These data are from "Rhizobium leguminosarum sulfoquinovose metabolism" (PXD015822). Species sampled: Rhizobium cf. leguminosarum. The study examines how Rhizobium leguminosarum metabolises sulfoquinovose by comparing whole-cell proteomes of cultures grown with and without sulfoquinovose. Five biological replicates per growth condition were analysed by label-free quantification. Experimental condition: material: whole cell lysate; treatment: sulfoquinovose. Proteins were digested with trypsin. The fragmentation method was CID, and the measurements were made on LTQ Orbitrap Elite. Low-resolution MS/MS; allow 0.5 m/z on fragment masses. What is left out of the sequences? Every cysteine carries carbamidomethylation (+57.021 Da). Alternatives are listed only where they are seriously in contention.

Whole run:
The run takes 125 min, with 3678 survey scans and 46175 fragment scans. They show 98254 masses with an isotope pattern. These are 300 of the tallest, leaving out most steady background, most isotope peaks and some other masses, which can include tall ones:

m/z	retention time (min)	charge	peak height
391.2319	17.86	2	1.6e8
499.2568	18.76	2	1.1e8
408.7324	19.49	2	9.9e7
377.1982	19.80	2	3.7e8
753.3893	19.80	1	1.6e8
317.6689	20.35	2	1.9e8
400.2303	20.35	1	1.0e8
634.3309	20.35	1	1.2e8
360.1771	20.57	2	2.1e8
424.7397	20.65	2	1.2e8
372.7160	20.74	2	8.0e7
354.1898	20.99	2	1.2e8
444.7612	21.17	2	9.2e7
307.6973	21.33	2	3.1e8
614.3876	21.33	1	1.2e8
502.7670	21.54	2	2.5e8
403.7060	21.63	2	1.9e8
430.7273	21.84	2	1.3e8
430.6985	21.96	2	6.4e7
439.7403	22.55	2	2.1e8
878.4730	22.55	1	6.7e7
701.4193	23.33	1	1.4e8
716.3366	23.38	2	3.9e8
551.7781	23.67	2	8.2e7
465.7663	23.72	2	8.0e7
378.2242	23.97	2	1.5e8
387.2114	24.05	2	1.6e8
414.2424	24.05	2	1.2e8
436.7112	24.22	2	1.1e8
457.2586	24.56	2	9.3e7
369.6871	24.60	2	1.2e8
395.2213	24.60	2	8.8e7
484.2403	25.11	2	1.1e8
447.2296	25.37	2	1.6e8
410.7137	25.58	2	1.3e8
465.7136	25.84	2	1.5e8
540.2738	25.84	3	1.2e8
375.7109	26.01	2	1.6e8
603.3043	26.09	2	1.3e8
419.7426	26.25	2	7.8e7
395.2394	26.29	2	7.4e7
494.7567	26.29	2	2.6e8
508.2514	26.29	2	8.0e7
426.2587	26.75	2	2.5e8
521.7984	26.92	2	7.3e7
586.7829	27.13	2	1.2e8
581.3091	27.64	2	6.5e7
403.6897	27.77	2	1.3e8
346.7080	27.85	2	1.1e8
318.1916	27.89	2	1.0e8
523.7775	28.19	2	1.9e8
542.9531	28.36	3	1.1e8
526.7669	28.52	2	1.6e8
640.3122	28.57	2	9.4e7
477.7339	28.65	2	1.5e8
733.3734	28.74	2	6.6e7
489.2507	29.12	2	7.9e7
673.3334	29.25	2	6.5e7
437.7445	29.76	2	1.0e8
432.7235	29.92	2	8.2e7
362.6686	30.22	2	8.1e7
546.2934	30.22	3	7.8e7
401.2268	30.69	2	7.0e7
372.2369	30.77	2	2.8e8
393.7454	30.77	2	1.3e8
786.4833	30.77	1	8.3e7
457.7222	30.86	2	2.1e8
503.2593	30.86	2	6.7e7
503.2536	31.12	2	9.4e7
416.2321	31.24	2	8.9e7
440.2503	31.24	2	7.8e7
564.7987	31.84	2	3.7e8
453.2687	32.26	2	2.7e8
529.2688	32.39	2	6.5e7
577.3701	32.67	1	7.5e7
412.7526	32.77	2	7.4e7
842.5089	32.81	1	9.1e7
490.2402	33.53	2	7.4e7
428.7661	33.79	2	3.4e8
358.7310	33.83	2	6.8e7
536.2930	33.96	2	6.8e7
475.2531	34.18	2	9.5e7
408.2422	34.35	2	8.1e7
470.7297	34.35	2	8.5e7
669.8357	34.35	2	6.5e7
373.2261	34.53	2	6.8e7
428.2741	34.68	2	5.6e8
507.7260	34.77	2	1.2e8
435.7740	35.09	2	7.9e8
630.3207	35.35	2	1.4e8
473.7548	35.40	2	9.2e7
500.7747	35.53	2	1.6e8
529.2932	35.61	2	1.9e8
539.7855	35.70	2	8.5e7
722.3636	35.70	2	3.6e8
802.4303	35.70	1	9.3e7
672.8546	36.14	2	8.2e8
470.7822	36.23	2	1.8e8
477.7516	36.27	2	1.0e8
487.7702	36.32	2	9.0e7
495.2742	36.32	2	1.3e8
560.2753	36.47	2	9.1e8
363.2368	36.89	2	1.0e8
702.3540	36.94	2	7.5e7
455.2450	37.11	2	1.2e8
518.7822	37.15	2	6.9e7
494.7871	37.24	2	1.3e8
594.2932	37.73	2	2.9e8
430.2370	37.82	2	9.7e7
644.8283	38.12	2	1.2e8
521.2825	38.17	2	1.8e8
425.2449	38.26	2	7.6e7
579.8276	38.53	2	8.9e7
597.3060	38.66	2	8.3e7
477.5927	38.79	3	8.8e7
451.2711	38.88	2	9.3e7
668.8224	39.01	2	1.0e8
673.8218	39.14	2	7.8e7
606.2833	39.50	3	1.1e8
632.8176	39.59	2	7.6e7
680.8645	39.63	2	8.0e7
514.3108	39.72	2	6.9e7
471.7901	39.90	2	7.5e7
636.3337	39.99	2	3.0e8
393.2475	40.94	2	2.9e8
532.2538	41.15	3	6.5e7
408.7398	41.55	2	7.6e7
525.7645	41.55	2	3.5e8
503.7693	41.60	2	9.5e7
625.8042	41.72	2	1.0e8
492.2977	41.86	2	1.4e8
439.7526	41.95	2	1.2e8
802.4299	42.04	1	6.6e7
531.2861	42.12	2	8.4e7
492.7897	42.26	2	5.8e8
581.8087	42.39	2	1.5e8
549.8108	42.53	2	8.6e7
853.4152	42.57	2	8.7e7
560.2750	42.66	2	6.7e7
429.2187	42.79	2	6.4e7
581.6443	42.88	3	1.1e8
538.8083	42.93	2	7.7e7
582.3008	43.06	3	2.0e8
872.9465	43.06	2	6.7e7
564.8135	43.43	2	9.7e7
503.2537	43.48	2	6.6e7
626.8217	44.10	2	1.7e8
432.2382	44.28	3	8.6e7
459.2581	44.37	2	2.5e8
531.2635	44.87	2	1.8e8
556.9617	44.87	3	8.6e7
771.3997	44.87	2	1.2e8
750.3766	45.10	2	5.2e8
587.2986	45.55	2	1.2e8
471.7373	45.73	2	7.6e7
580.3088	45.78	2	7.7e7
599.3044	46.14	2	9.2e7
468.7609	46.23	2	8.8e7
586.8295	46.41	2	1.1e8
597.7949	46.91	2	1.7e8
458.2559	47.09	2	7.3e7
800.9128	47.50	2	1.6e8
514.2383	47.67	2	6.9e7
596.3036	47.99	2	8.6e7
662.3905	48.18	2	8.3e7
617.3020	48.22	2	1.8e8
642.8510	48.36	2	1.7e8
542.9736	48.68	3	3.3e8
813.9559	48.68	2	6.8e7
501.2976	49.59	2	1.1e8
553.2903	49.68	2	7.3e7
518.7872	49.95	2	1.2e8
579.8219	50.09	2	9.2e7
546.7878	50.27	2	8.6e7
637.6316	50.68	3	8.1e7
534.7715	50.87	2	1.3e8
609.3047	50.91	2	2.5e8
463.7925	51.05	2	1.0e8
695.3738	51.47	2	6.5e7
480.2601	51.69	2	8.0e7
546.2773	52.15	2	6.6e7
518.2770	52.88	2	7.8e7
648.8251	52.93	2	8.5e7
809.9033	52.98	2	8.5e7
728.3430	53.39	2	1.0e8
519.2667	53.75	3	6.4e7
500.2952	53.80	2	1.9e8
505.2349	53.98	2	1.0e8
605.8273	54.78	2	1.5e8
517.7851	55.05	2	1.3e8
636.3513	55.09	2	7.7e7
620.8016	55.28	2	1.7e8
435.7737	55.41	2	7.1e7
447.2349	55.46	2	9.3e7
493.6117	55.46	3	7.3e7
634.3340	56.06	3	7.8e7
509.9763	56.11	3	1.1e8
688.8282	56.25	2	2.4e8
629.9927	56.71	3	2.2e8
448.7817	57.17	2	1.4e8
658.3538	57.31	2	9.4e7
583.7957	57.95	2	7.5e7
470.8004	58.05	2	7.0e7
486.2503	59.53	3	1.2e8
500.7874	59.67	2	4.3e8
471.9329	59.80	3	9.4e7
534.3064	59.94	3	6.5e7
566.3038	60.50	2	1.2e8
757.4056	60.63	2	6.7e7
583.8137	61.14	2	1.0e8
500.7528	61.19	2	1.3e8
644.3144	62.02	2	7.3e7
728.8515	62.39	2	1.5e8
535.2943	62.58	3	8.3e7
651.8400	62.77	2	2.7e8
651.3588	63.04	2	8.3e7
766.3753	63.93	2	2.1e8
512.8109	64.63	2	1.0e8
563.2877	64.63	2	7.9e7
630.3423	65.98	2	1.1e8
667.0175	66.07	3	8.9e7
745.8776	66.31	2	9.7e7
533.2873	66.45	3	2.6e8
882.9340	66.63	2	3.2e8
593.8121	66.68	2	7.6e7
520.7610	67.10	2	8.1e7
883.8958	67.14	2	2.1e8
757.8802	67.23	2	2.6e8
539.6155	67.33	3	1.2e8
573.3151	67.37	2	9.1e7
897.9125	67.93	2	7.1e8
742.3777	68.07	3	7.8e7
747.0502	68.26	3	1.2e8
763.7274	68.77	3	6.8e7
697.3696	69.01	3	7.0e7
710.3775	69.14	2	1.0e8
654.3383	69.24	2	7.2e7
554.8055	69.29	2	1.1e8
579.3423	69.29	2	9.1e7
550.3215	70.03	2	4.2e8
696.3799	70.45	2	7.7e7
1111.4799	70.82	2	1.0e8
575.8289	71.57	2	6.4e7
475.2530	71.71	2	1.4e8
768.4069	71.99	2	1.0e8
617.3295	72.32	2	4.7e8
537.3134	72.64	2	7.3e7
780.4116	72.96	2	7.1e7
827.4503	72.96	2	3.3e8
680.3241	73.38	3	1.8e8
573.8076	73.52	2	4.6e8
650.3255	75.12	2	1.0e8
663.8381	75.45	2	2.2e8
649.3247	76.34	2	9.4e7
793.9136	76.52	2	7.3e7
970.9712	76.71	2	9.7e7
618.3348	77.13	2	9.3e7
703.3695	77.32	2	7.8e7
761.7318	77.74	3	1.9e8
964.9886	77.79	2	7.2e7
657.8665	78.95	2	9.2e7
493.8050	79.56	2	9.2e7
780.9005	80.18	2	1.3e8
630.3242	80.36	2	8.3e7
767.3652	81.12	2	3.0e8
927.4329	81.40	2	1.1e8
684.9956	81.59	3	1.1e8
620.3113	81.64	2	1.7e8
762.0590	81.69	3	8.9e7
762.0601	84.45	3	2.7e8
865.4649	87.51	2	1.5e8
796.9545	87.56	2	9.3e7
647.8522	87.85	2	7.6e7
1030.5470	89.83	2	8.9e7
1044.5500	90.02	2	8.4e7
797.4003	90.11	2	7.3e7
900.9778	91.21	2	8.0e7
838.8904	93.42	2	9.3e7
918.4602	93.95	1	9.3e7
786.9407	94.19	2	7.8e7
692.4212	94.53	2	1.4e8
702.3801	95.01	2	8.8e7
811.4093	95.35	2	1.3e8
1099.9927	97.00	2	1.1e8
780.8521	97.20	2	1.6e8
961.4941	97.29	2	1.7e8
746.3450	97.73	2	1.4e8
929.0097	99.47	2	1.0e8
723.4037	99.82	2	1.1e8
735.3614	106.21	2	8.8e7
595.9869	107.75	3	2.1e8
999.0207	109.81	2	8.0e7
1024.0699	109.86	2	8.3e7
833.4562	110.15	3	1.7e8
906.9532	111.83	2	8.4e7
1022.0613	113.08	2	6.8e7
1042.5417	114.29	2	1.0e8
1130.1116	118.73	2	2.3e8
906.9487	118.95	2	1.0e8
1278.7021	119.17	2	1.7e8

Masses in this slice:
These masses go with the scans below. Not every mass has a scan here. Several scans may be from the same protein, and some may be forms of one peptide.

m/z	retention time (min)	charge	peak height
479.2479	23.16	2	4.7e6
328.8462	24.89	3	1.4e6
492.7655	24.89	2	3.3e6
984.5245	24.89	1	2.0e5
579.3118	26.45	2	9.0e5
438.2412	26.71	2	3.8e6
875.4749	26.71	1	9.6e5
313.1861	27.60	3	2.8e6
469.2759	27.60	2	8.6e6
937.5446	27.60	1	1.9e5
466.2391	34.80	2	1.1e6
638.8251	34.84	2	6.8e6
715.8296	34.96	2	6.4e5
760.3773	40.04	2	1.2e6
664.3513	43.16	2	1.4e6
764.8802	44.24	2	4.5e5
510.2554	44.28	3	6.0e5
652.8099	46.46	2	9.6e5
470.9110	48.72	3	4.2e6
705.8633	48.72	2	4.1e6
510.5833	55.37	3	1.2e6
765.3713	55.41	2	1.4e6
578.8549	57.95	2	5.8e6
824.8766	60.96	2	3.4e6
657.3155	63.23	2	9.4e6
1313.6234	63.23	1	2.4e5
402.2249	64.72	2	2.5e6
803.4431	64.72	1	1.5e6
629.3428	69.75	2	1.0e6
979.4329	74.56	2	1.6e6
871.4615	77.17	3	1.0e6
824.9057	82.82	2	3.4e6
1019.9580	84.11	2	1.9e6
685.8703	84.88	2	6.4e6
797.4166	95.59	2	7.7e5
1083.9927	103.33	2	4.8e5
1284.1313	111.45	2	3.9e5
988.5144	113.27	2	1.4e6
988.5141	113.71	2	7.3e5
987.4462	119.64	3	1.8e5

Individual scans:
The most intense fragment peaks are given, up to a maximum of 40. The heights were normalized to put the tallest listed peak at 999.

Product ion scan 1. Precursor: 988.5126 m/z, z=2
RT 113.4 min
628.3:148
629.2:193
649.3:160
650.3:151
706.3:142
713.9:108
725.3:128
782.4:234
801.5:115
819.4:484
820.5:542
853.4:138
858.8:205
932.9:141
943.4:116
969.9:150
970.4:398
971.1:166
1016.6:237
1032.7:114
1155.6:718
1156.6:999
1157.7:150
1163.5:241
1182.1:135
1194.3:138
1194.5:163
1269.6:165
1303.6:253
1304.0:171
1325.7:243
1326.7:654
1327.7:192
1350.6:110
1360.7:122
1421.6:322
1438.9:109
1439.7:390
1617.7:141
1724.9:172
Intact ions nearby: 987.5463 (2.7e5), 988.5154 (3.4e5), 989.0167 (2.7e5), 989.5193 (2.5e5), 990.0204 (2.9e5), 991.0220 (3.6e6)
First choice: YLMEEFFYAGGLPVVLK
Probability correct: 99%
Source protein: L-arabinonate dehydratase (araD, B5ZZ34, Rhizobium leguminosarum)
Annotated peaks:
y7	725.3
y8	782.4
y9	853.4
y10	1016.6
y13	1439.7
b9	1194.5
b12	1421.6
b14	1617.7

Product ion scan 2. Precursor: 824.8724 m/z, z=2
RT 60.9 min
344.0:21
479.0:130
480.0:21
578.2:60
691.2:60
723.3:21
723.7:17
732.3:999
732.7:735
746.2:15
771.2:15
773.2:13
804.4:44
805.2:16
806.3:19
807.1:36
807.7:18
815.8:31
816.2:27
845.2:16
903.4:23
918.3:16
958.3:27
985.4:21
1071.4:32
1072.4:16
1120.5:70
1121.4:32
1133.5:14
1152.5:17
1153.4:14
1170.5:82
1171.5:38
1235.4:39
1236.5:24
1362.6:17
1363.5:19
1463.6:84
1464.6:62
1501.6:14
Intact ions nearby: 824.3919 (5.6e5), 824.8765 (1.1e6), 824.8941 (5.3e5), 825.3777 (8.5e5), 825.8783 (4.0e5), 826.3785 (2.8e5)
First choice: GQPMDGCVLLVGCDK
Probability correct: 90%
Source protein: L-arabinonate dehydratase (araD, B5ZZ34, Rhizobium leguminosarum)
Annotated peaks:
y4	479.0
y5	578.2
y6	691.2
y7	804.4
y8	903.4
y10	1120.5
y11	1235.4
y13	1463.6
y13²⁺	732.3
b7	746.2
b8	845.2
b9	958.3
b10	1071.4
b11	1170.5
y13-H2O²⁺	723.3
precursor-H2O²⁺	815.8
y4 13C	480.0
y7 13C	805.2
b10 13C	1072.4
y10 13C	1121.4
b11 13C	1171.5
y11 13C	1236.5
y13 13C	1464.6

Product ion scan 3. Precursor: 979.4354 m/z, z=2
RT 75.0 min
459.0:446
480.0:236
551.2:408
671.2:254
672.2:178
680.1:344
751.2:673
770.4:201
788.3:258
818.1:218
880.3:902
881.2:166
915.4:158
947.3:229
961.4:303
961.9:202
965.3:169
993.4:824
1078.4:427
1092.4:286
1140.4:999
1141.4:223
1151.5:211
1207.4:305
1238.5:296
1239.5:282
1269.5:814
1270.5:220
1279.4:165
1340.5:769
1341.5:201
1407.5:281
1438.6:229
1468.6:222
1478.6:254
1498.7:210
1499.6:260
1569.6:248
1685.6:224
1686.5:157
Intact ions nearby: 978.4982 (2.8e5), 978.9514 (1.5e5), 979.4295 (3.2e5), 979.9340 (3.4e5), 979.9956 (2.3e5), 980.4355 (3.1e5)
First choice: AGEMTQAEFLEAEASMSR
Probability correct: 99%
Source protein: L-arabinonate dehydratase (araD, B5ZZ34, Rhizobium leguminosarum)
Annotated peaks:
y4	480.0
y5	551.2
y6	680.1
y7	751.2
y8	880.3
y9	993.4
y10	1140.4
y11	1269.5
y12	1340.5
y13	1468.6
y14	1569.6
y16²⁺	915.4
b8	818.1
b9	965.3
b10	1078.4
b11	1207.4
b13	1407.5
b14	1478.6
b9-H2O	947.3
b7-H2O or y12²⁺	671.2
y8 13C	881.2
y10 13C	1141.4
y11 13C	1270.5
y12 13C	1341.5

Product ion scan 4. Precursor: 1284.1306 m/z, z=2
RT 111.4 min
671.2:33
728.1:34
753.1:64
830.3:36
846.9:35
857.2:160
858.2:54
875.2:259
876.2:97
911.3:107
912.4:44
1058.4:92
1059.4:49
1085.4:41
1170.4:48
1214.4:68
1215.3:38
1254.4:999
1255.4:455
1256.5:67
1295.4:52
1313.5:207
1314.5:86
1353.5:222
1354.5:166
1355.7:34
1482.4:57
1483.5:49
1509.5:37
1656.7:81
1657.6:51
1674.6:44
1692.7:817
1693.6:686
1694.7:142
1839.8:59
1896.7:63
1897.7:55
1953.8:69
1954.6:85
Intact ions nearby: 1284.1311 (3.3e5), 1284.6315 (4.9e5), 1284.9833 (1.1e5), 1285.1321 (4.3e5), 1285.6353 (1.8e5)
First choice: AGVWEAGGFPLEVPVFSASENTFR
Probability correct: 90%
Source protein: L-arabinonate dehydratase (araD, B5ZZ34, Rhizobium leguminosarum)
Annotated peaks:
y6	753.1
y8	911.3
y9	1058.4
y11	1254.4
y12	1353.5
y15	1692.7
y15²⁺	846.9
y16	1839.8
y17	1896.7
y18	1953.8
y21²⁺	1170.4
b7	671.2
b8	728.1
b9	875.2
b11	1085.4
b12	1214.4
b13	1313.5
b15	1509.5
b16	1656.7
y15-H2O	1674.6
b9-H2O	857.2
b13-H2O	1295.4
b9 13C	876.2
y8 13C	912.4
y9 13C	1059.4
b12 13C	1215.3
y11 13C	1255.4
b13 13C	1314.5
y12 13C	1354.5
b16 13C	1657.6
y15 13C	1693.6
y17 13C	1897.7

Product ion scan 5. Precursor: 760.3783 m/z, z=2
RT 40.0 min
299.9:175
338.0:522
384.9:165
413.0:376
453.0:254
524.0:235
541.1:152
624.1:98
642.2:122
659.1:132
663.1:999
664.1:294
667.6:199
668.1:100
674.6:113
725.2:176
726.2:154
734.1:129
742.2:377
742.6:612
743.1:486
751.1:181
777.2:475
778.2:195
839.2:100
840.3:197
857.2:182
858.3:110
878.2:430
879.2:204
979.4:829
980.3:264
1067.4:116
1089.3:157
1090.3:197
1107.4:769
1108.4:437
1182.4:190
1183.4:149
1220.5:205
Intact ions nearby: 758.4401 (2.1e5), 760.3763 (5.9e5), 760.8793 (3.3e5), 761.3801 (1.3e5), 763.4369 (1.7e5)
First choice: GQNIQTTNPIDYR
Probability correct: 99%
Source protein: Flagellar biosynthetic protein FliP (fliP, A0A179BE79, Rhizobium leguminosarum)
Annotated peaks:
y2	338.0
y3	453.0
y5	663.1
y6	777.2
y7	878.2
y8	979.4
y9	1107.4
y10	1220.5
y11²⁺	667.6
b3	299.9
b4	413.0
b5	541.1
b6	642.2
b7	743.1
b8	857.2
b10	1067.4
b11	1182.4
y9-H2O	1089.3
y9-NH3	1090.3
b5-NH3	524.0
b6-H2O	624.1
b7-H2O	725.2
b8-H2O	839.2
b8-NH3	840.3
precursor-H2O²⁺	751.1
y5 13C	664.1
y6 13C	778.2
b8 13C	858.3
y7 13C	879.2
y8 13C	980.3
y9 13C	1108.4
b11 13C	1183.4

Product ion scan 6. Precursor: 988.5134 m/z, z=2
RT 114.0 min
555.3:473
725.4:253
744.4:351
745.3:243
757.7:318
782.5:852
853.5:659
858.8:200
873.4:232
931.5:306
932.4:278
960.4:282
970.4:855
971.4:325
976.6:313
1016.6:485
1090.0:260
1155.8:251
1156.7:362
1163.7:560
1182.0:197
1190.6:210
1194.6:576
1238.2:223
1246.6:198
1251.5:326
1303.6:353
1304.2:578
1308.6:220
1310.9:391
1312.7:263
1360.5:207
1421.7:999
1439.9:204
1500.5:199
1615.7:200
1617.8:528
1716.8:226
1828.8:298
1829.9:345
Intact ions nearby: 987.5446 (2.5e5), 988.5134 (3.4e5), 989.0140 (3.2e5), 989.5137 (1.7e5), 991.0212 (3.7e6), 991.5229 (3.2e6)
The same precursor as scan 1. Shared peaks include that scan's b9, b12, b14, y7, y8, y9, y10 and y13.
First choice: YLMEEFFYAGGLPVVLK
Probability correct: 99%
Source protein: L-arabinonate dehydratase (araD, B5ZZ34, Rhizobium leguminosarum)
Annotated peaks:
y5	555.3
y7	725.4
y8	782.5
y9	853.5
y10	1016.6
y11	1163.7
y12	1310.9
y13	1439.9
b7	960.4
b9	1194.6
b10	1251.5
b11	1308.6
b12	1421.7
b14	1617.8
b15	1716.8

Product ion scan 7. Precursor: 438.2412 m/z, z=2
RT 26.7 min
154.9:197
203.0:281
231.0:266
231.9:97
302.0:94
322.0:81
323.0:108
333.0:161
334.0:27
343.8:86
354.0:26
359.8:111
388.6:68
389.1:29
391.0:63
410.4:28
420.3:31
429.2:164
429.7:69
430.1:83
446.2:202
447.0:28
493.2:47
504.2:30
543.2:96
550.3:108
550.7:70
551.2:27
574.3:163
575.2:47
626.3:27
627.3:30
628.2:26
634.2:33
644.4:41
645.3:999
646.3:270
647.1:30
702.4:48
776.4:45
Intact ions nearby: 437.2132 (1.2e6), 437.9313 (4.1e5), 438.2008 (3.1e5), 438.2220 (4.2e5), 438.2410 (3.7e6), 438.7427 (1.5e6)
First choice: VMAQLTGR
Probability correct: 99%
Source protein: L-arabinonate dehydratase (araD, B5ZZ34, Rhizobium leguminosarum)
Annotated peaks:
y3	333.0
y4	446.2
y5	574.3
y6	645.3
y6²⁺	323.0
y7	776.4
y7²⁺	388.6
b2	231.0
b3	302.0
b5	543.2
b6	644.4
b6-H2O	626.3
a2	203.0
precursor-H2O²⁺	429.2
y4 13C	447.0
y5 13C	575.2
y6 13C	646.3

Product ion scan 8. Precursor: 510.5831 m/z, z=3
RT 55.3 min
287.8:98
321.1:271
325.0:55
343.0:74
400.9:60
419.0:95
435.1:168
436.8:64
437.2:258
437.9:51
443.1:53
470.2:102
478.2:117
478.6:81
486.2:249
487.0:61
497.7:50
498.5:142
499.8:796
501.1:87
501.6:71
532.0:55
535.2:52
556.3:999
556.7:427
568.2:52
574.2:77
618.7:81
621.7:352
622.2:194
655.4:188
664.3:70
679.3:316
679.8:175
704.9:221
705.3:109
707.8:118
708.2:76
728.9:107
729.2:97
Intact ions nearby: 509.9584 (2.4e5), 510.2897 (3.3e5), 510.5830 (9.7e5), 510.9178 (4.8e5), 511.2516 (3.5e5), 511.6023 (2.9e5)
First choice: N(deam)GDMIELDVPNRR
Probability correct: 95%
Source protein: L-arabinonate dehydratase (araD, B5ZZ34, Rhizobium leguminosarum)
Annotated peaks:
y8²⁺	499.8
y9²⁺	556.3
y10²⁺	621.7
y11²⁺	679.3
y12²⁺	707.8
b4	419.0
b5	532.0

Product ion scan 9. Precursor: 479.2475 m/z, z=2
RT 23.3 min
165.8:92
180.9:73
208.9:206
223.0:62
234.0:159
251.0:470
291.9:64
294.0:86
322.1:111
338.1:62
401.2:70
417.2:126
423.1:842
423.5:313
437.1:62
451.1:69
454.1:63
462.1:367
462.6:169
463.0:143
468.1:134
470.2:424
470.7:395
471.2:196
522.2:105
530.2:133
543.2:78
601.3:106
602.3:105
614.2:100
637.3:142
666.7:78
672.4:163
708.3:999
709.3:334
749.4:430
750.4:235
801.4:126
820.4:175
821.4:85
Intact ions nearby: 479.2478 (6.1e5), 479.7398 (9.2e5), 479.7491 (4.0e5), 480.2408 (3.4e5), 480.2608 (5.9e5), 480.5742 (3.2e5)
First choice: HAFENAIR
Probability correct: 60%
Source protein: a variant or close relative of L-arabinonate dehydratase (araD, B5ZZ34, Rhizobium leguminosarum), if the peptide is right
Annotated peaks:
y6	749.4
y7	820.4
b2	208.9
b3-H2O	338.1
a2	180.9
precursor-H2O²⁺	470.2
y6 13C	750.4
y7 13C	821.4

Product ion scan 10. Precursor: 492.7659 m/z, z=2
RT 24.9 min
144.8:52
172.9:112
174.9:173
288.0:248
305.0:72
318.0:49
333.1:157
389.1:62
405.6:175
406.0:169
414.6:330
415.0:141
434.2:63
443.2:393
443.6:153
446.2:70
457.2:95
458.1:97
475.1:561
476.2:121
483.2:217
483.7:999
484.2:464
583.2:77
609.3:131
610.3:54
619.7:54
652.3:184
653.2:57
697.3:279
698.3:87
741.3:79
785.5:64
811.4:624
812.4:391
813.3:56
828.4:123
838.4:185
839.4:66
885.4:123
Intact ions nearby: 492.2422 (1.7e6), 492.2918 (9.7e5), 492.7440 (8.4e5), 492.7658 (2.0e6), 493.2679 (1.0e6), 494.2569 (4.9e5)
First choice: VGSGTHLWK
Probability correct: 99%
Source protein: L-arabinonate dehydratase (araD, B5ZZ34, Rhizobium leguminosarum)
Annotated peaks:
y2	333.1
y3	446.2
y4	583.2
y6	741.3
y7	828.4
y7²⁺	414.6
y8	885.4
y8²⁺	443.2
b7	652.3
b8	838.4
y7-NH3	811.4
y7-H2O²⁺	405.6
y8-H2O²⁺	434.2
precursor-H2O²⁺	483.7
b7 13C	653.2
y7-NH3 13C	812.4
b8 13C	839.4

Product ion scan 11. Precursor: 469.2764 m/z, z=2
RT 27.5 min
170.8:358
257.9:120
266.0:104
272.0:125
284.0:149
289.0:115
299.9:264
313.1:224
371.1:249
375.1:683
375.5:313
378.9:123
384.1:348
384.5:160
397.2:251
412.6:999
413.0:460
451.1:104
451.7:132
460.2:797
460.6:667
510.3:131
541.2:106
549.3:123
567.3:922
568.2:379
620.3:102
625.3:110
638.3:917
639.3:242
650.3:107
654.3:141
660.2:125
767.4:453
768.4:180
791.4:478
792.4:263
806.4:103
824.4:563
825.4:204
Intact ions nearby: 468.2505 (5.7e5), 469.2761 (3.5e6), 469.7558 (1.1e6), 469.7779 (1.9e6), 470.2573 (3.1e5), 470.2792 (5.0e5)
First choice: LGEAGLLHK
Probability correct: 99%
Source protein: L-arabinonate dehydratase (araD, B5ZZ34, Rhizobium leguminosarum)
Annotated peaks:
y2	284.0
y3	397.2
y4	510.3
y5	567.3
y6	638.3
y7	767.4
y7²⁺	384.1
y8	824.4
y8²⁺	412.6
b3	299.9
b4	371.1
b6	541.2
b7	654.3
b8	791.4
y2-H2O	266.0
y5-H2O	549.3
y6-H2O	620.3
y8-H2O	806.4
a3	272.0
precursor-H2O²⁺	460.2
y5 13C	568.2
y6 13C	639.3
y7 13C	768.4
b8 13C	792.4
y8 13C	825.4

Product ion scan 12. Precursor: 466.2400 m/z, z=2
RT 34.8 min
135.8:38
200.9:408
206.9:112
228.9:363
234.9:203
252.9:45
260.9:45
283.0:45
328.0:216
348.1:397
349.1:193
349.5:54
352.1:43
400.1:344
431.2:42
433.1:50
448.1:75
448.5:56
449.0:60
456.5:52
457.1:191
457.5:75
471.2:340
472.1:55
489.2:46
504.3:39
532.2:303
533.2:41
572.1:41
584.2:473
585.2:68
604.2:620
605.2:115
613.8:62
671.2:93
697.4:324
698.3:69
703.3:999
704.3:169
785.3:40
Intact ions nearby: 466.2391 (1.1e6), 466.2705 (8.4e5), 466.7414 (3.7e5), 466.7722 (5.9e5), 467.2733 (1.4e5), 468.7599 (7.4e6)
First choice: DLVDEVNK
Probability correct: 99%
Source protein: Response regulator CpdR1 (cpdR1, A0ACD5F1L7, Rhizobium leguminosarum)
Annotated peaks:
y2	260.9
y4	489.2
y5	604.2
y6	703.3
y6²⁺	352.1
b2	228.9
b3	328.0
b5	572.1
b6	671.2
b7	785.3
a2	200.9
precursor-H2O²⁺	457.1
y5 13C	605.2
y6 13C	704.3

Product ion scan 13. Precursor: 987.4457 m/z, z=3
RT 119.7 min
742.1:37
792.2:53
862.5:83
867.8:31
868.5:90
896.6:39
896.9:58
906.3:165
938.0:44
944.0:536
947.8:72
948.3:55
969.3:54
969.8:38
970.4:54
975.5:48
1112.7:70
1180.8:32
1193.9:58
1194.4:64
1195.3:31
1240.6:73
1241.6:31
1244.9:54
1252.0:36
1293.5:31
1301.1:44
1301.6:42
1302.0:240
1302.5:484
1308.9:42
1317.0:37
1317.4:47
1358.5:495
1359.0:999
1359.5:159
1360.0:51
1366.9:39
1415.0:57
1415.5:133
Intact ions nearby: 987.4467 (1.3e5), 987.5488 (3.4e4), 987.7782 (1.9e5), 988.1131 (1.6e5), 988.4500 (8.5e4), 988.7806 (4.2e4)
First choice: unknown

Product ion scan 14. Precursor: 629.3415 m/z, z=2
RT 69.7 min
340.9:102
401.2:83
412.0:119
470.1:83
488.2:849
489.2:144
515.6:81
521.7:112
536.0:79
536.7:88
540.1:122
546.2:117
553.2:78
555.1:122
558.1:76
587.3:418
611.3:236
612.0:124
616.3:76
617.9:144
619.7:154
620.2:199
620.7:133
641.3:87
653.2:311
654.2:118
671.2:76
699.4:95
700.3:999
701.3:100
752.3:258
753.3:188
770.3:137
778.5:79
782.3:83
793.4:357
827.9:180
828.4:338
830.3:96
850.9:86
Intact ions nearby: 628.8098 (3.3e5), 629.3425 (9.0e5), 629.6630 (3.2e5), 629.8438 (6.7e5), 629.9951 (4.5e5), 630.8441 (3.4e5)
First choice: EDNAQLVSLLR
Probability correct: 99%
Source protein: DNA starvation/stationary phase protection protein (A4U53_32100, A0A179BCZ5, Rhizobium leguminosarum)
Annotated peaks:
y3	401.2
y4	488.2
y5	587.3
y6	700.3
y7	828.4
b5	558.1
b6	671.2
b7	770.3
b3-H2O	340.9
b4-H2O	412.0
b5-H2O	540.1
b6-H2O	653.2
b7-H2O	752.3
precursor-H2O²⁺	620.2
y4 13C	489.2
y6 13C	701.3

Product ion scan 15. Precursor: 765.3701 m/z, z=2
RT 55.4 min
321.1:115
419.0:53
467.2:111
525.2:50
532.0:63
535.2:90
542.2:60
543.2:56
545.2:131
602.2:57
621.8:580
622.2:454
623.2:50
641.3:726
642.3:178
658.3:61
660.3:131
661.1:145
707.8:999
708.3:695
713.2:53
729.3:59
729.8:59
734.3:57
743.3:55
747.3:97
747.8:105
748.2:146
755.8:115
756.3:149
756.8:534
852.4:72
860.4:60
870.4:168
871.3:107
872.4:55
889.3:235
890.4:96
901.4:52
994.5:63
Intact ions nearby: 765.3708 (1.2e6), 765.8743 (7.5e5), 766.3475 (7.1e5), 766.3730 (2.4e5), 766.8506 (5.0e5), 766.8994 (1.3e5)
The same neutral mass as scan 8, in a different charge state and at about the same time. The peaks in common include that scan's b4, b5, y10²⁺ and y12²⁺.
First choice: N(deam)GDMIELDVPNRR
Probability correct: 95%
Source protein: L-arabinonate dehydratase (araD, B5ZZ34, Rhizobium leguminosarum)
Annotated peaks:
y4	542.2
y5	641.3
y10²⁺	621.8
y12²⁺	707.8
b4	419.0
b5	532.0
b6	661.1
b8	889.3
y4-NH3	525.2
y7-NH3	852.4
y5 13C	642.3
b8 13C	890.4

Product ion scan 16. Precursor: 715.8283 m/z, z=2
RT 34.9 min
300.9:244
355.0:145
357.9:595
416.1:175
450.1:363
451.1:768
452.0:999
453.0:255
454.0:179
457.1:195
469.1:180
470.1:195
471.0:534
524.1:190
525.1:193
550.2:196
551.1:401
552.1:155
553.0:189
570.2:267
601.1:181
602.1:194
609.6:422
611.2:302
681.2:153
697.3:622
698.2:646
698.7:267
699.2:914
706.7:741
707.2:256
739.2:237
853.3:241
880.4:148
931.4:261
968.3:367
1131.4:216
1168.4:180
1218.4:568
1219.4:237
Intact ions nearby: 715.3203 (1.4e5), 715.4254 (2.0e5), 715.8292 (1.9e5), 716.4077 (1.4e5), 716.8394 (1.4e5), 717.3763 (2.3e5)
First choice: VLSYDNGASAYDR
Probability correct: 99%
Source protein: Response regulator CpdR1 (cpdR1, A0ACD5F1L7, Rhizobium leguminosarum)
Annotated peaks:
y4	524.1
y5	611.2
y7	739.2
y8	853.3
y9	968.3
y10	1131.4
y11	1218.4
y11²⁺	609.6
a5	550.2
precursor-H2O²⁺	706.7
y11 13C	1219.4

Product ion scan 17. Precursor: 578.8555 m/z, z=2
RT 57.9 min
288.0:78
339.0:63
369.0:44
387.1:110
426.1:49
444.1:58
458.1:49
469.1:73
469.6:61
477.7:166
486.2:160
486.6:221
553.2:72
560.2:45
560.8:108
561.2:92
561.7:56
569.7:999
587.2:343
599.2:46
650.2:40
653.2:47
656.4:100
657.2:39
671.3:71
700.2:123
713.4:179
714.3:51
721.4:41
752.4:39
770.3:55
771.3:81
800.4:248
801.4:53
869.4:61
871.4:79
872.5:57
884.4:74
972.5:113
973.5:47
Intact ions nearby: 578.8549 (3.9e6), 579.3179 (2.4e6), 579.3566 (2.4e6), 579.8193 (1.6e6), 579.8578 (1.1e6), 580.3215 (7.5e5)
First choice: ALTASGGIVVLR
Probability correct: 99%
Source protein: a variant or close relative of L-arabinonate dehydratase (araD, B5ZZ34, Rhizobium leguminosarum)
Annotated peaks:
y2	288.0
y3	387.1
y4	486.2
y5	599.2
y6	656.4
y7	713.4
y8	800.4
y9	871.4
y10	972.5
y10²⁺	486.6
b5	444.1
b8	671.3
b9	770.3
b10	869.4
y4-NH3	469.1
y10-H2O²⁺	477.7
b4-H2O	339.0
b5-H2O	426.1
b8-H2O	653.2
b9-H2O	752.4
precursor-H2O²⁺	569.7
y6 13C	657.2
y7 13C	714.3
y8 13C	801.4
y10 13C	973.5

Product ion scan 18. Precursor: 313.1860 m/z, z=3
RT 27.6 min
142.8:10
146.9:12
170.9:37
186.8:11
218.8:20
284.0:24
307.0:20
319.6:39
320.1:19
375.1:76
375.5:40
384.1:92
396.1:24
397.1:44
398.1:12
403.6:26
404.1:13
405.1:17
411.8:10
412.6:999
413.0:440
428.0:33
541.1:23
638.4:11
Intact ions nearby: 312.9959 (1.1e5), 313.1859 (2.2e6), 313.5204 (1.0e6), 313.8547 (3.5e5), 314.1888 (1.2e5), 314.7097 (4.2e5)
The same neutral mass as scan 11, at another charge and at about the same time. Shared peaks include scan 11's b6, y3, y7²⁺ and y8²⁺.
First choice: LGEAGLLHK
Probability correct: 99%
Source protein: L-arabinonate dehydratase (araD, B5ZZ34, Rhizobium leguminosarum)
Annotated peaks:
y3	397.1
y6²⁺	319.6
y7²⁺	384.1
y8²⁺	412.6
b2	170.9
b5	428.0
b6	541.1
b8²⁺	396.1
y7-H2O²⁺	375.1
y8-H2O²⁺	403.6
y3 13C	398.1

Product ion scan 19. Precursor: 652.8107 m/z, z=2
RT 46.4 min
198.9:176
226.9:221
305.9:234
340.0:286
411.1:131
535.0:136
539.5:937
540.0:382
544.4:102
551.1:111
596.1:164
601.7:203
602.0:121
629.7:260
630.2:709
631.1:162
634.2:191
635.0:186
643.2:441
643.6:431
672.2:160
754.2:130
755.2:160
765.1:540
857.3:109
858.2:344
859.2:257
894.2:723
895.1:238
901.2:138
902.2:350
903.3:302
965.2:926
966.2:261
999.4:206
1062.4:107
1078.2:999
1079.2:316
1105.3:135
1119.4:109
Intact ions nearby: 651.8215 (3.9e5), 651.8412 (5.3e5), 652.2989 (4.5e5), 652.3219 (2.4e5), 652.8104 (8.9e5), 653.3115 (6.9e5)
First choice: ILLAEDDNDMR
Probability correct: 99%
Source protein: Response regulator CpdR1 (cpdR1, A0ACD5F1L7, Rhizobium leguminosarum)
Annotated peaks:
y2	305.9
y4	535.0
y6	765.1
y7	894.2
y8	965.2
y9	1078.2
y9²⁺	539.5
y10²⁺	596.1
b2	226.9
b3	340.0
b4	411.1
b9	999.4
a2	198.9
precursor-H2O²⁺	643.6
y7 13C	895.1
y8 13C	966.2
y9 13C	1079.2

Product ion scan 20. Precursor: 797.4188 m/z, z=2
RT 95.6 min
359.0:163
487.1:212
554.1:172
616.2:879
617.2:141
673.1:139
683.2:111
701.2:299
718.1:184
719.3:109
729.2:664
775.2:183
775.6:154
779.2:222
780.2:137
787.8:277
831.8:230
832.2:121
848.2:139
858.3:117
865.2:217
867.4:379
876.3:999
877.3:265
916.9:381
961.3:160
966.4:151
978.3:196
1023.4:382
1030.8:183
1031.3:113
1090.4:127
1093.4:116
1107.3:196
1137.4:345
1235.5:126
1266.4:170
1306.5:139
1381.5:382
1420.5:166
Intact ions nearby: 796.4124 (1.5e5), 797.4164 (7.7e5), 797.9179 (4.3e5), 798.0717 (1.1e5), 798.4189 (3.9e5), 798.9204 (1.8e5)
First choice: VLDENFFIEQALR
Probability correct: 99%
Source protein: Haloalkane dehalogenase (A4A59_032480, A0ACD5FGJ0, Rhizobium leguminosarum)
Annotated peaks:
y3	359.0
y4	487.1
y5	616.2
y6	729.2
y7	876.3
y8	1023.4
y9	1137.4
y10	1266.4
y11	1381.5
b6	718.1
b7	865.2
b8	978.3
b9	1107.3
b10	1235.5
b11	1306.5
y7-H2O	858.3
b5-NH3	554.1
b6-NH3	701.2
b7-NH3	848.2
b8-NH3	961.3
y5 13C	617.2
b6 13C	719.3
y7 13C	877.3

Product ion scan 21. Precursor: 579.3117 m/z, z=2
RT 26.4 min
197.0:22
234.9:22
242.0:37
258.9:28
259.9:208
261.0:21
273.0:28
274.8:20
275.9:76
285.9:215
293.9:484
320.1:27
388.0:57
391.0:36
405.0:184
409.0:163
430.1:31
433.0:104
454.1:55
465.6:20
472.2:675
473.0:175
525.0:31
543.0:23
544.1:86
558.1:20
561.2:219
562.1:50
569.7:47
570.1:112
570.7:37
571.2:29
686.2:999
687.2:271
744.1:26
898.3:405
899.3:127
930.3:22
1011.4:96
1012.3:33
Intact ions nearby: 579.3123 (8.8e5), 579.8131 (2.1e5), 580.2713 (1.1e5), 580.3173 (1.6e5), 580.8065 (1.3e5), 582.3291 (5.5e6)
First choice: RATELDPDLK
Probability correct: 95%
Source protein: Response regulator CpdR1 (cpdR1, A0ACD5F1L7, Rhizobium leguminosarum)
Annotated peaks:
y2	259.9
y4	472.2
y5²⁺	293.9
y8	930.3
y8²⁺	465.6
b6	686.2
b8	898.3
b9	1011.4
y2-H2O	242.0
y4-H2O	454.1
a4	430.1
y4 13C	473.0
b6 13C	687.2
b8 13C	899.3
b9 13C	1012.3

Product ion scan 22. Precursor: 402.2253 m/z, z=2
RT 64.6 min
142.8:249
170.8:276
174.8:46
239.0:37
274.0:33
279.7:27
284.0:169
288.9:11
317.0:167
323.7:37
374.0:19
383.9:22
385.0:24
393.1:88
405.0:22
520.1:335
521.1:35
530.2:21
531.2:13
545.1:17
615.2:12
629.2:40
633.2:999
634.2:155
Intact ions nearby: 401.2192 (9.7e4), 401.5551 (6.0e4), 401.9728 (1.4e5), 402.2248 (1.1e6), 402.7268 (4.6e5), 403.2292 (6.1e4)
First choice: GILDMVR
Probability correct: 95%
Source protein: L-arabinonate dehydratase (araD, B5ZZ34, Rhizobium leguminosarum)
Annotated peaks:
y1	174.8
y2	274.0
y3	405.0
y4	520.1
y5	633.2
y5²⁺	317.0
b2	170.8
b3	284.0
b5	530.2
b6	629.2
y5-H2O	615.2
a2	142.8
precursor-H2O²⁺	393.1
y4 13C	521.1
y5 13C	634.2

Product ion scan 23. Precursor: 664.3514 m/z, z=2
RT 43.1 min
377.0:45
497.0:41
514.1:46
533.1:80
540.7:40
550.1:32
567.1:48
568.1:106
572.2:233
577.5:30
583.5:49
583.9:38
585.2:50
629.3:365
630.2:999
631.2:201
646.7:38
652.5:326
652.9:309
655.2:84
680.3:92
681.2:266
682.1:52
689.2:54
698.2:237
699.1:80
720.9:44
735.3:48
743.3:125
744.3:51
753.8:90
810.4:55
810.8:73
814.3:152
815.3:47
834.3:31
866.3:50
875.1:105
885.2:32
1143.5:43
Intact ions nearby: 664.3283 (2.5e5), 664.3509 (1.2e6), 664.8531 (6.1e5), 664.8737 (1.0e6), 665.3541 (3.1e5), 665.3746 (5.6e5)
First choice: ALSGNAAIPGVDSR
Probability correct: 99%
Source protein: L-arabinonate dehydratase (araD, B5ZZ34, Rhizobium leguminosarum)
Annotated peaks:
y3	377.0
y5	533.1
y6	630.2
y7	743.3
y8	814.3
y12	1143.5
y12²⁺	572.2
y13²⁺	629.3
b6	514.1
b7	585.2
b8	698.2
b6-NH3	497.0
b7-H2O	567.1
b7-NH3	568.1
b8-H2O	680.3
b8-NH3	681.2
b10-H2O	834.3
precursor-H2O²⁺	655.2
y6 13C	631.2
b8-NH3 13C	682.1
b8 13C	699.1
y7 13C	744.3
y8 13C	815.3

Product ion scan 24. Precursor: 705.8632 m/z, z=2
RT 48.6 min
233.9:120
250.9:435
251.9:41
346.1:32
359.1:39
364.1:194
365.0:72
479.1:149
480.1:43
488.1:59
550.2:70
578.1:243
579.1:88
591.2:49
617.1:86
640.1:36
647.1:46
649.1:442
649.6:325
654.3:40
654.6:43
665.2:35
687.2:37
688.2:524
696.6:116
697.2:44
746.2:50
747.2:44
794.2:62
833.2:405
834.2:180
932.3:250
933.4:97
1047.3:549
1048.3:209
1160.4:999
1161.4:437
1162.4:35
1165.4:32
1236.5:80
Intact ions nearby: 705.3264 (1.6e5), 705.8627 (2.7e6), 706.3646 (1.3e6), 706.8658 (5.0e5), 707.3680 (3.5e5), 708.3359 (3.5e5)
First choice: LHLDVSEEELAR
Probability correct: 99%
Source protein: a variant or close relative of L-arabinonate dehydratase (araD, B5ZZ34, Rhizobium leguminosarum)
Annotated peaks:
y3	359.1
y4	488.1
y5	617.1
y6	746.2
y7	833.2
y8	932.3
y9	1047.3
y10	1160.4
y11²⁺	649.1
b2	250.9
b3	364.1
b4	479.1
b5	578.1
b6	665.2
b7	794.2
b10	1165.4
b11	1236.5
y11-H2O²⁺	640.1
b2-NH3	233.9
b3-H2O	346.1
b6-H2O	647.1
a5	550.2
precursor-H2O²⁺	696.6
b4 13C	480.1
b5 13C	579.1
y7 13C	834.2
y8 13C	933.4
y9 13C	1048.3
y10 13C	1161.4

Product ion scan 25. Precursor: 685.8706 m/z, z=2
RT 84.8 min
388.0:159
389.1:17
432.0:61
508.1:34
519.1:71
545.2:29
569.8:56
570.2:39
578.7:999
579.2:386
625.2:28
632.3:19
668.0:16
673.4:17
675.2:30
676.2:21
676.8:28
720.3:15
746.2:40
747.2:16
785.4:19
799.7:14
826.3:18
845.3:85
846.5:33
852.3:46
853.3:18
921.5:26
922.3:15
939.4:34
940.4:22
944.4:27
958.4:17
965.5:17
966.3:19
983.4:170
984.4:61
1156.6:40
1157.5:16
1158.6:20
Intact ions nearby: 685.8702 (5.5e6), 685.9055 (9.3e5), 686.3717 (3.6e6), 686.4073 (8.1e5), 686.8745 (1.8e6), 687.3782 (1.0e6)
First choice: DVPTIVNLMPSGK
Probability correct: 99%
Source protein: L-arabinonate dehydratase (araD, B5ZZ34, Rhizobium leguminosarum)
Annotated peaks:
y4	388.0
y5	519.1
y7	746.2
y8	845.3
y11	1156.6
y11²⁺	578.7
b6	625.2
b8	852.3
b9	983.4
y11-H2O²⁺	569.8
b5-H2O	508.1
precursor-H2O²⁺	676.8
y4 13C	389.1
y7 13C	747.2
b8 13C	853.3
b9 13C	984.4
y11 13C	1157.5

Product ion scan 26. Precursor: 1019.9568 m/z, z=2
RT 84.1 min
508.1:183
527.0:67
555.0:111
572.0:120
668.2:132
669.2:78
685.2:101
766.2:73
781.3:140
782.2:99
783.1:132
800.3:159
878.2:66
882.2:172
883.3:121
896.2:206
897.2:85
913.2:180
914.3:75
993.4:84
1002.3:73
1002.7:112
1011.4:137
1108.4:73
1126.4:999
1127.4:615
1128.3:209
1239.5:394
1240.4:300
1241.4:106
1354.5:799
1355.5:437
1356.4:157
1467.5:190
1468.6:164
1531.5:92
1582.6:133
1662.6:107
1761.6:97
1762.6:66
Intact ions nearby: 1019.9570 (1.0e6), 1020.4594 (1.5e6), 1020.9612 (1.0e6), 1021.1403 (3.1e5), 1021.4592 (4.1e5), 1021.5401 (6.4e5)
First choice: INDDNLDIDETCIMVMK
Probability correct: 99%
Source protein: a variant or close relative of L-arabinonate dehydratase (araD, B5ZZ34, Rhizobium leguminosarum)
Annotated peaks:
y4	508.1
y6	781.3
y7	882.2
y8	1011.4
y9	1126.4
y10	1239.5
y11	1354.5
y12	1467.5
b5	572.0
b6	685.2
b7	800.3
b8	913.2
b13	1531.5
b14	1662.6
b15	1761.6
y8-H2O	993.4
y9-H2O	1108.4
b5-NH3	555.0
b6-NH3	668.2
b7-NH3	783.1
b8-NH3	896.2
y7 13C	883.3
b8-NH3 13C	897.2
b8 13C	914.3
y9 13C	1127.4
y10 13C	1240.4
y11 13C	1355.5
y12 13C	1468.6
b15 13C	1762.6

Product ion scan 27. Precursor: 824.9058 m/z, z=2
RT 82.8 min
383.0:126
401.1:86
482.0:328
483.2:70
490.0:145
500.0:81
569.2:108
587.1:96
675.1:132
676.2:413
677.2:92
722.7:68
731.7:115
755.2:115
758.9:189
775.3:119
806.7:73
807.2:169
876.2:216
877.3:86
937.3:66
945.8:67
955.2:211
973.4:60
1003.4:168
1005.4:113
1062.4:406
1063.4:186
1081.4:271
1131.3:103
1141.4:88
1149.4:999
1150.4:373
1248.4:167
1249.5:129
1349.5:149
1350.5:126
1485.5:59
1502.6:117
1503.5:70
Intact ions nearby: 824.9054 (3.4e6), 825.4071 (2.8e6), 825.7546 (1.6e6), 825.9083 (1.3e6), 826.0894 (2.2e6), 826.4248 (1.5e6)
First choice: DALTVSGETVWDEVK
Probability correct: 99%
Source protein: L-arabinonate dehydratase (araD, B5ZZ34, Rhizobium leguminosarum)
Annotated peaks:
y4	490.0
y5	676.2
y6	775.3
y7	876.2
y8	1005.4
y9	1062.4
y10	1149.4
y11	1248.4
y12	1349.5
y12²⁺	675.1
y13²⁺	731.7
b4	401.1
b5	500.0
b6	587.1
b10	973.4
b14	1502.6
y13-H2O²⁺	722.7
b4-H2O	383.0
b5-H2O	482.0
b6-H2O	569.2
b8-H2O	755.2
b11-H2O	1141.4
b14-NH3	1485.5
b5-H2O 13C	483.2
y5 13C	677.2
y7 13C	877.3
y9 13C	1063.4
y10 13C	1150.4
y11 13C	1249.5
y12 13C	1350.5
b14 13C	1503.5

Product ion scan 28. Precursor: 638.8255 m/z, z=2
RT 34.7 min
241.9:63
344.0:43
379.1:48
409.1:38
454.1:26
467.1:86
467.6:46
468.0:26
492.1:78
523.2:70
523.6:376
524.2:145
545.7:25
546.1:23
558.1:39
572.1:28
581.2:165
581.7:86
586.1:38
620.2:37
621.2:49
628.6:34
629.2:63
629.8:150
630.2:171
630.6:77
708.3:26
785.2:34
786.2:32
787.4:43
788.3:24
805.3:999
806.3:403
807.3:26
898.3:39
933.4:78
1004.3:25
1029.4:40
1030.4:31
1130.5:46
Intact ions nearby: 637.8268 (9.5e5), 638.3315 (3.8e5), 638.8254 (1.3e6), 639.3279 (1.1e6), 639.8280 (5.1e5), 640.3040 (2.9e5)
First choice: DDLKPSEIMTK
Probability correct: 99%
Source protein: L-arabinonate dehydratase (araD, B5ZZ34, Rhizobium leguminosarum)
Annotated peaks:
y3	379.1
y4	492.1
y5	621.2
y6	708.3
y7	805.3
y8	933.4
y8²⁺	467.1
y9²⁺	523.6
y10²⁺	581.2
b3	344.0
b7	785.2
b8	898.3
b10	1130.5
y7-H2O	787.4
b4-H2O	454.1
precursor-H2O²⁺	629.8
y7 13C	806.3

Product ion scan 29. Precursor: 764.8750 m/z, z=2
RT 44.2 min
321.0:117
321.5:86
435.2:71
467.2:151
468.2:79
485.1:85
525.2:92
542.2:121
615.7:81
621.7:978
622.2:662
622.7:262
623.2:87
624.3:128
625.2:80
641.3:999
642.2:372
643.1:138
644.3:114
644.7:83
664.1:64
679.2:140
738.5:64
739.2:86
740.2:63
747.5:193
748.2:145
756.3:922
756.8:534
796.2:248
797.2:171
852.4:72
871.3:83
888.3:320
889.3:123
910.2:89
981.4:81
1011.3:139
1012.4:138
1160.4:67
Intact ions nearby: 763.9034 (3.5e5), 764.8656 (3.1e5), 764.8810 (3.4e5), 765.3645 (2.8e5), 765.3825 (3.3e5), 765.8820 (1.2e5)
Relative to scan 15, the neutral mass is about 0.99 Da lighter. Shared peaks include that scan's y4, y5 and y10²⁺.
First choice: NGDMIELDVPNRR
Probability correct: 90%
Source protein: L-arabinonate dehydratase (araD, B5ZZ34, Rhizobium leguminosarum)
Annotated peaks:
y4	542.2
y5	641.3
y6	756.3
y7²⁺	435.2
y10²⁺	621.7
y11²⁺	679.2
b8	888.3
y4-NH3	525.2
y5-NH3	624.3
y6-H2O	738.5
y6-NH3	739.2
y7-NH3	852.4
y8-NH3	981.4
b8-NH3	871.3
precursor-NH3²⁺	756.8
y5 13C	642.2
b8 13C	889.3

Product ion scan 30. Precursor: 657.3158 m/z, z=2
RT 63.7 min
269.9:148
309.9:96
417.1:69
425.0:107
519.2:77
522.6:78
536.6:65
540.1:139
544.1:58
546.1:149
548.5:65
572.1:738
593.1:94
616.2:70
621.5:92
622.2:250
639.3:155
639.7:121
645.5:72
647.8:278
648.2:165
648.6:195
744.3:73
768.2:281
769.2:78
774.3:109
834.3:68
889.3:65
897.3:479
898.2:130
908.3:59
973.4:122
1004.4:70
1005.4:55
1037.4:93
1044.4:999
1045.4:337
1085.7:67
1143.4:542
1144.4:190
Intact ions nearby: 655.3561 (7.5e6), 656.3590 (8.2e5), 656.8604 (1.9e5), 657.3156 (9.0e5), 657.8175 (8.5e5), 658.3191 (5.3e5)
First choice: AVVFEDIDDYK
Probability correct: 99%
Source protein: L-arabinonate dehydratase (araD, B5ZZ34, Rhizobium leguminosarum)
Annotated peaks:
y2	309.9
y3	425.0
y4	540.1
y6	768.2
y7	897.3
y8	1044.4
y8²⁺	522.6
y9	1143.4
y9²⁺	572.1
y10²⁺	622.2
b3	269.9
b4	417.1
b5	546.1
b7	774.3
b8	889.3
b9	1004.4
precursor-H2O²⁺	648.2
y6 13C	769.2
y7 13C	898.2
b9 13C	1005.4
y8 13C	1045.4
y9 13C	1144.4

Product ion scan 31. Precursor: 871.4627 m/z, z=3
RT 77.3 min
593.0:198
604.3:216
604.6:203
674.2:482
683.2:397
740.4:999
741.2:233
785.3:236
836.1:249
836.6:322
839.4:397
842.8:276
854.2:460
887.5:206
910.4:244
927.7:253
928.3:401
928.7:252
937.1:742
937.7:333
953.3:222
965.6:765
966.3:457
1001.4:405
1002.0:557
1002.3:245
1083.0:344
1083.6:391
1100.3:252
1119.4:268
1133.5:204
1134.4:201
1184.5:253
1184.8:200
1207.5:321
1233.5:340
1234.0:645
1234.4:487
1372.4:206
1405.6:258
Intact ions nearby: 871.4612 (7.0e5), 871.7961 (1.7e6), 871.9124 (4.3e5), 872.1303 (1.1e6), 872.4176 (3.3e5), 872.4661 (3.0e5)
First choice: MSGTAYGTVVLHTSPEAAVGGPLAVVK
Probability correct: 90%
Source protein: L-arabinonate dehydratase (araD, B5ZZ34, Rhizobium leguminosarum)
Annotated peaks:
y7	683.2
y8	740.4
y9	839.4
y10	910.4
y13	1207.5
y13²⁺	604.3
y21²⁺	1002.0
y22²⁺	1083.6
b14	1405.6
b18²⁺	887.5
b19²⁺	937.1
b20²⁺	965.6
b25²⁺	1184.5
b26²⁺	1234.0
b17-H2O²⁺	842.8

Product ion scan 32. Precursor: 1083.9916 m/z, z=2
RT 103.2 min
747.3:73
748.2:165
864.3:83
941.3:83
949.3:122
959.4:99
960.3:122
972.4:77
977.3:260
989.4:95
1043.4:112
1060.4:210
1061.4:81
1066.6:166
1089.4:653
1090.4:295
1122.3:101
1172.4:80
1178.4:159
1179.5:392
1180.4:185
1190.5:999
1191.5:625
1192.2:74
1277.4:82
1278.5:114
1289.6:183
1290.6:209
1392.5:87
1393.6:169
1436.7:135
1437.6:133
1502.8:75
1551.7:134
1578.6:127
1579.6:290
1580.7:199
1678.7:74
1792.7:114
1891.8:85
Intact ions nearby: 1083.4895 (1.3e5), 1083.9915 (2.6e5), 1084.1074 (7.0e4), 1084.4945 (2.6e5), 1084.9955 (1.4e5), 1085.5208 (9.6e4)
First choice: LSDNDADFVTPEDMLSELR
Probability correct: 45%
Close rivals: ISDNDADFVTPEDMLSELR 45%
Mass alone cannot separate the I and L versions.
Source protein: DNA starvation/stationary phase protection protein (A4U53_32100, A0A179BCZ5, Rhizobium leguminosarum)
Annotated peaks for the leading candidate:
y6	748.2
y9	1089.4
y10	1190.5
y11	1289.6
y12	1436.7
y13	1551.7
b9	977.3
y10-H2O	1172.4
b9-H2O	959.4
b9-NH3	960.3
b10-H2O	1060.4
y9 13C	1090.4
y10 13C	1191.5
y12 13C	1437.6

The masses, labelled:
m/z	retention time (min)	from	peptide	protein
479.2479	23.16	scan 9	HAFENAIR (uncertain)	a variant or close relative of araD, if the peptide is right
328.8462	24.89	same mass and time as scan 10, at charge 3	VGSGTHLWK	araD
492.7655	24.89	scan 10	VGSGTHLWK	araD
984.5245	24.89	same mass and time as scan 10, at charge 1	VGSGTHLWK	araD
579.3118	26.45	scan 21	RATELDPDLK	cpdR1
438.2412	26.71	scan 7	VMAQLTGR	araD
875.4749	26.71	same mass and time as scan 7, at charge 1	VMAQLTGR	araD
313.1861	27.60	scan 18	LGEAGLLHK	araD
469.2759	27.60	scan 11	LGEAGLLHK	araD
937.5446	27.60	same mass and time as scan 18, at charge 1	LGEAGLLHK	araD
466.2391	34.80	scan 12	DLVDEVNK	cpdR1
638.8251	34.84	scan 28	DDLKPSEIMTK	araD
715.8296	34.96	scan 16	VLSYDNGASAYDR	cpdR1
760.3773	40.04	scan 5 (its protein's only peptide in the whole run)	GQNIQTTNPIDYR	fliP (rests on one peptide)
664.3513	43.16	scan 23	ALSGNAAIPGVDSR	araD
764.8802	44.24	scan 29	NGDMIELDVPNRR	araD
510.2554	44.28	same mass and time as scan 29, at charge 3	NGDMIELDVPNRR	araD
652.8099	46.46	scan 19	ILLAEDDNDMR	cpdR1
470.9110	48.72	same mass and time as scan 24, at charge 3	LHLDVSEEELAR	a variant or close relative of araD
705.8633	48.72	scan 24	LHLDVSEEELAR	a variant or close relative of araD
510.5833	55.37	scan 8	N(deam)GDMIELDVPNRR	araD
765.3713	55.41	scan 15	N(deam)GDMIELDVPNRR	araD
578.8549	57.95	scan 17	ALTASGGIVVLR	a variant or close relative of araD
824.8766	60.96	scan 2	GQPMDGCVLLVGCDK	araD
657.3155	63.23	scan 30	AVVFEDIDDYK	araD
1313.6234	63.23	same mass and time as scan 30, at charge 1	AVVFEDIDDYK	araD
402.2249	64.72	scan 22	GILDMVR	araD
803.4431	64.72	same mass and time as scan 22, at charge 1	GILDMVR	araD
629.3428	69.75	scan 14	EDNAQLVSLLR	DNA starvation/stationary phase protection protein (A0A179BCZ5)
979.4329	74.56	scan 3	AGEMTQAEFLEAEASMSR	araD
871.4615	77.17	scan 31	MSGTAYGTVVLHTSPEAAVGGPLAVVK	araD
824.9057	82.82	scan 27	DALTVSGETVWDEVK	araD
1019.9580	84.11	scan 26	INDDNLDIDETCIMVMK	a variant or close relative of araD
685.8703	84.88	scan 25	DVPTIVNLMPSGK	araD
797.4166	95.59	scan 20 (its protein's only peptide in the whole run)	VLDENFFIEQALR	Haloalkane dehalogenase (A0ACD5FGJ0) (rests on one peptide)
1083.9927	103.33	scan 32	LSDNDADFVTPEDMLSELR (I or L uncertain)	DNA starvation/stationary phase protection protein (A0A179BCZ5)
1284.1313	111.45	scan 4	AGVWEAGGFPLEVPVFSASENTFR	araD
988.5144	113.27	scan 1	YLMEEFFYAGGLPVVLK	araD
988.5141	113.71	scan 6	YLMEEFFYAGGLPVVLK	araD
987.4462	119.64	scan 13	not assigned	-

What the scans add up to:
- Scans 1, 2, 3, 4, 6, 7, 8, 10, 11, 15, 17, 18, 22, 23, 24, 25, 26, 27, 28, 29, 30 and 31: 18 peptides of L-arabinonate dehydratase (araD, B5ZZ34, Rhizobium leguminosarum) or of its close relatives. Scan 9 may belong here too.
- Scans 12, 16, 19 and 21: 4 peptides of Response regulator CpdR1 (cpdR1, A0ACD5F1L7, Rhizobium leguminosarum). These scans cover residues 5-15, 29-41, 67-76 and 109-116 of its 120 residues.
- Scans 14 and 32: 2 peptides of DNA starvation/stationary phase protection protein (A4U53_32100, A0A179BCZ5, Rhizobium leguminosarum). These scans cover residues 103-132 of its 172 residues.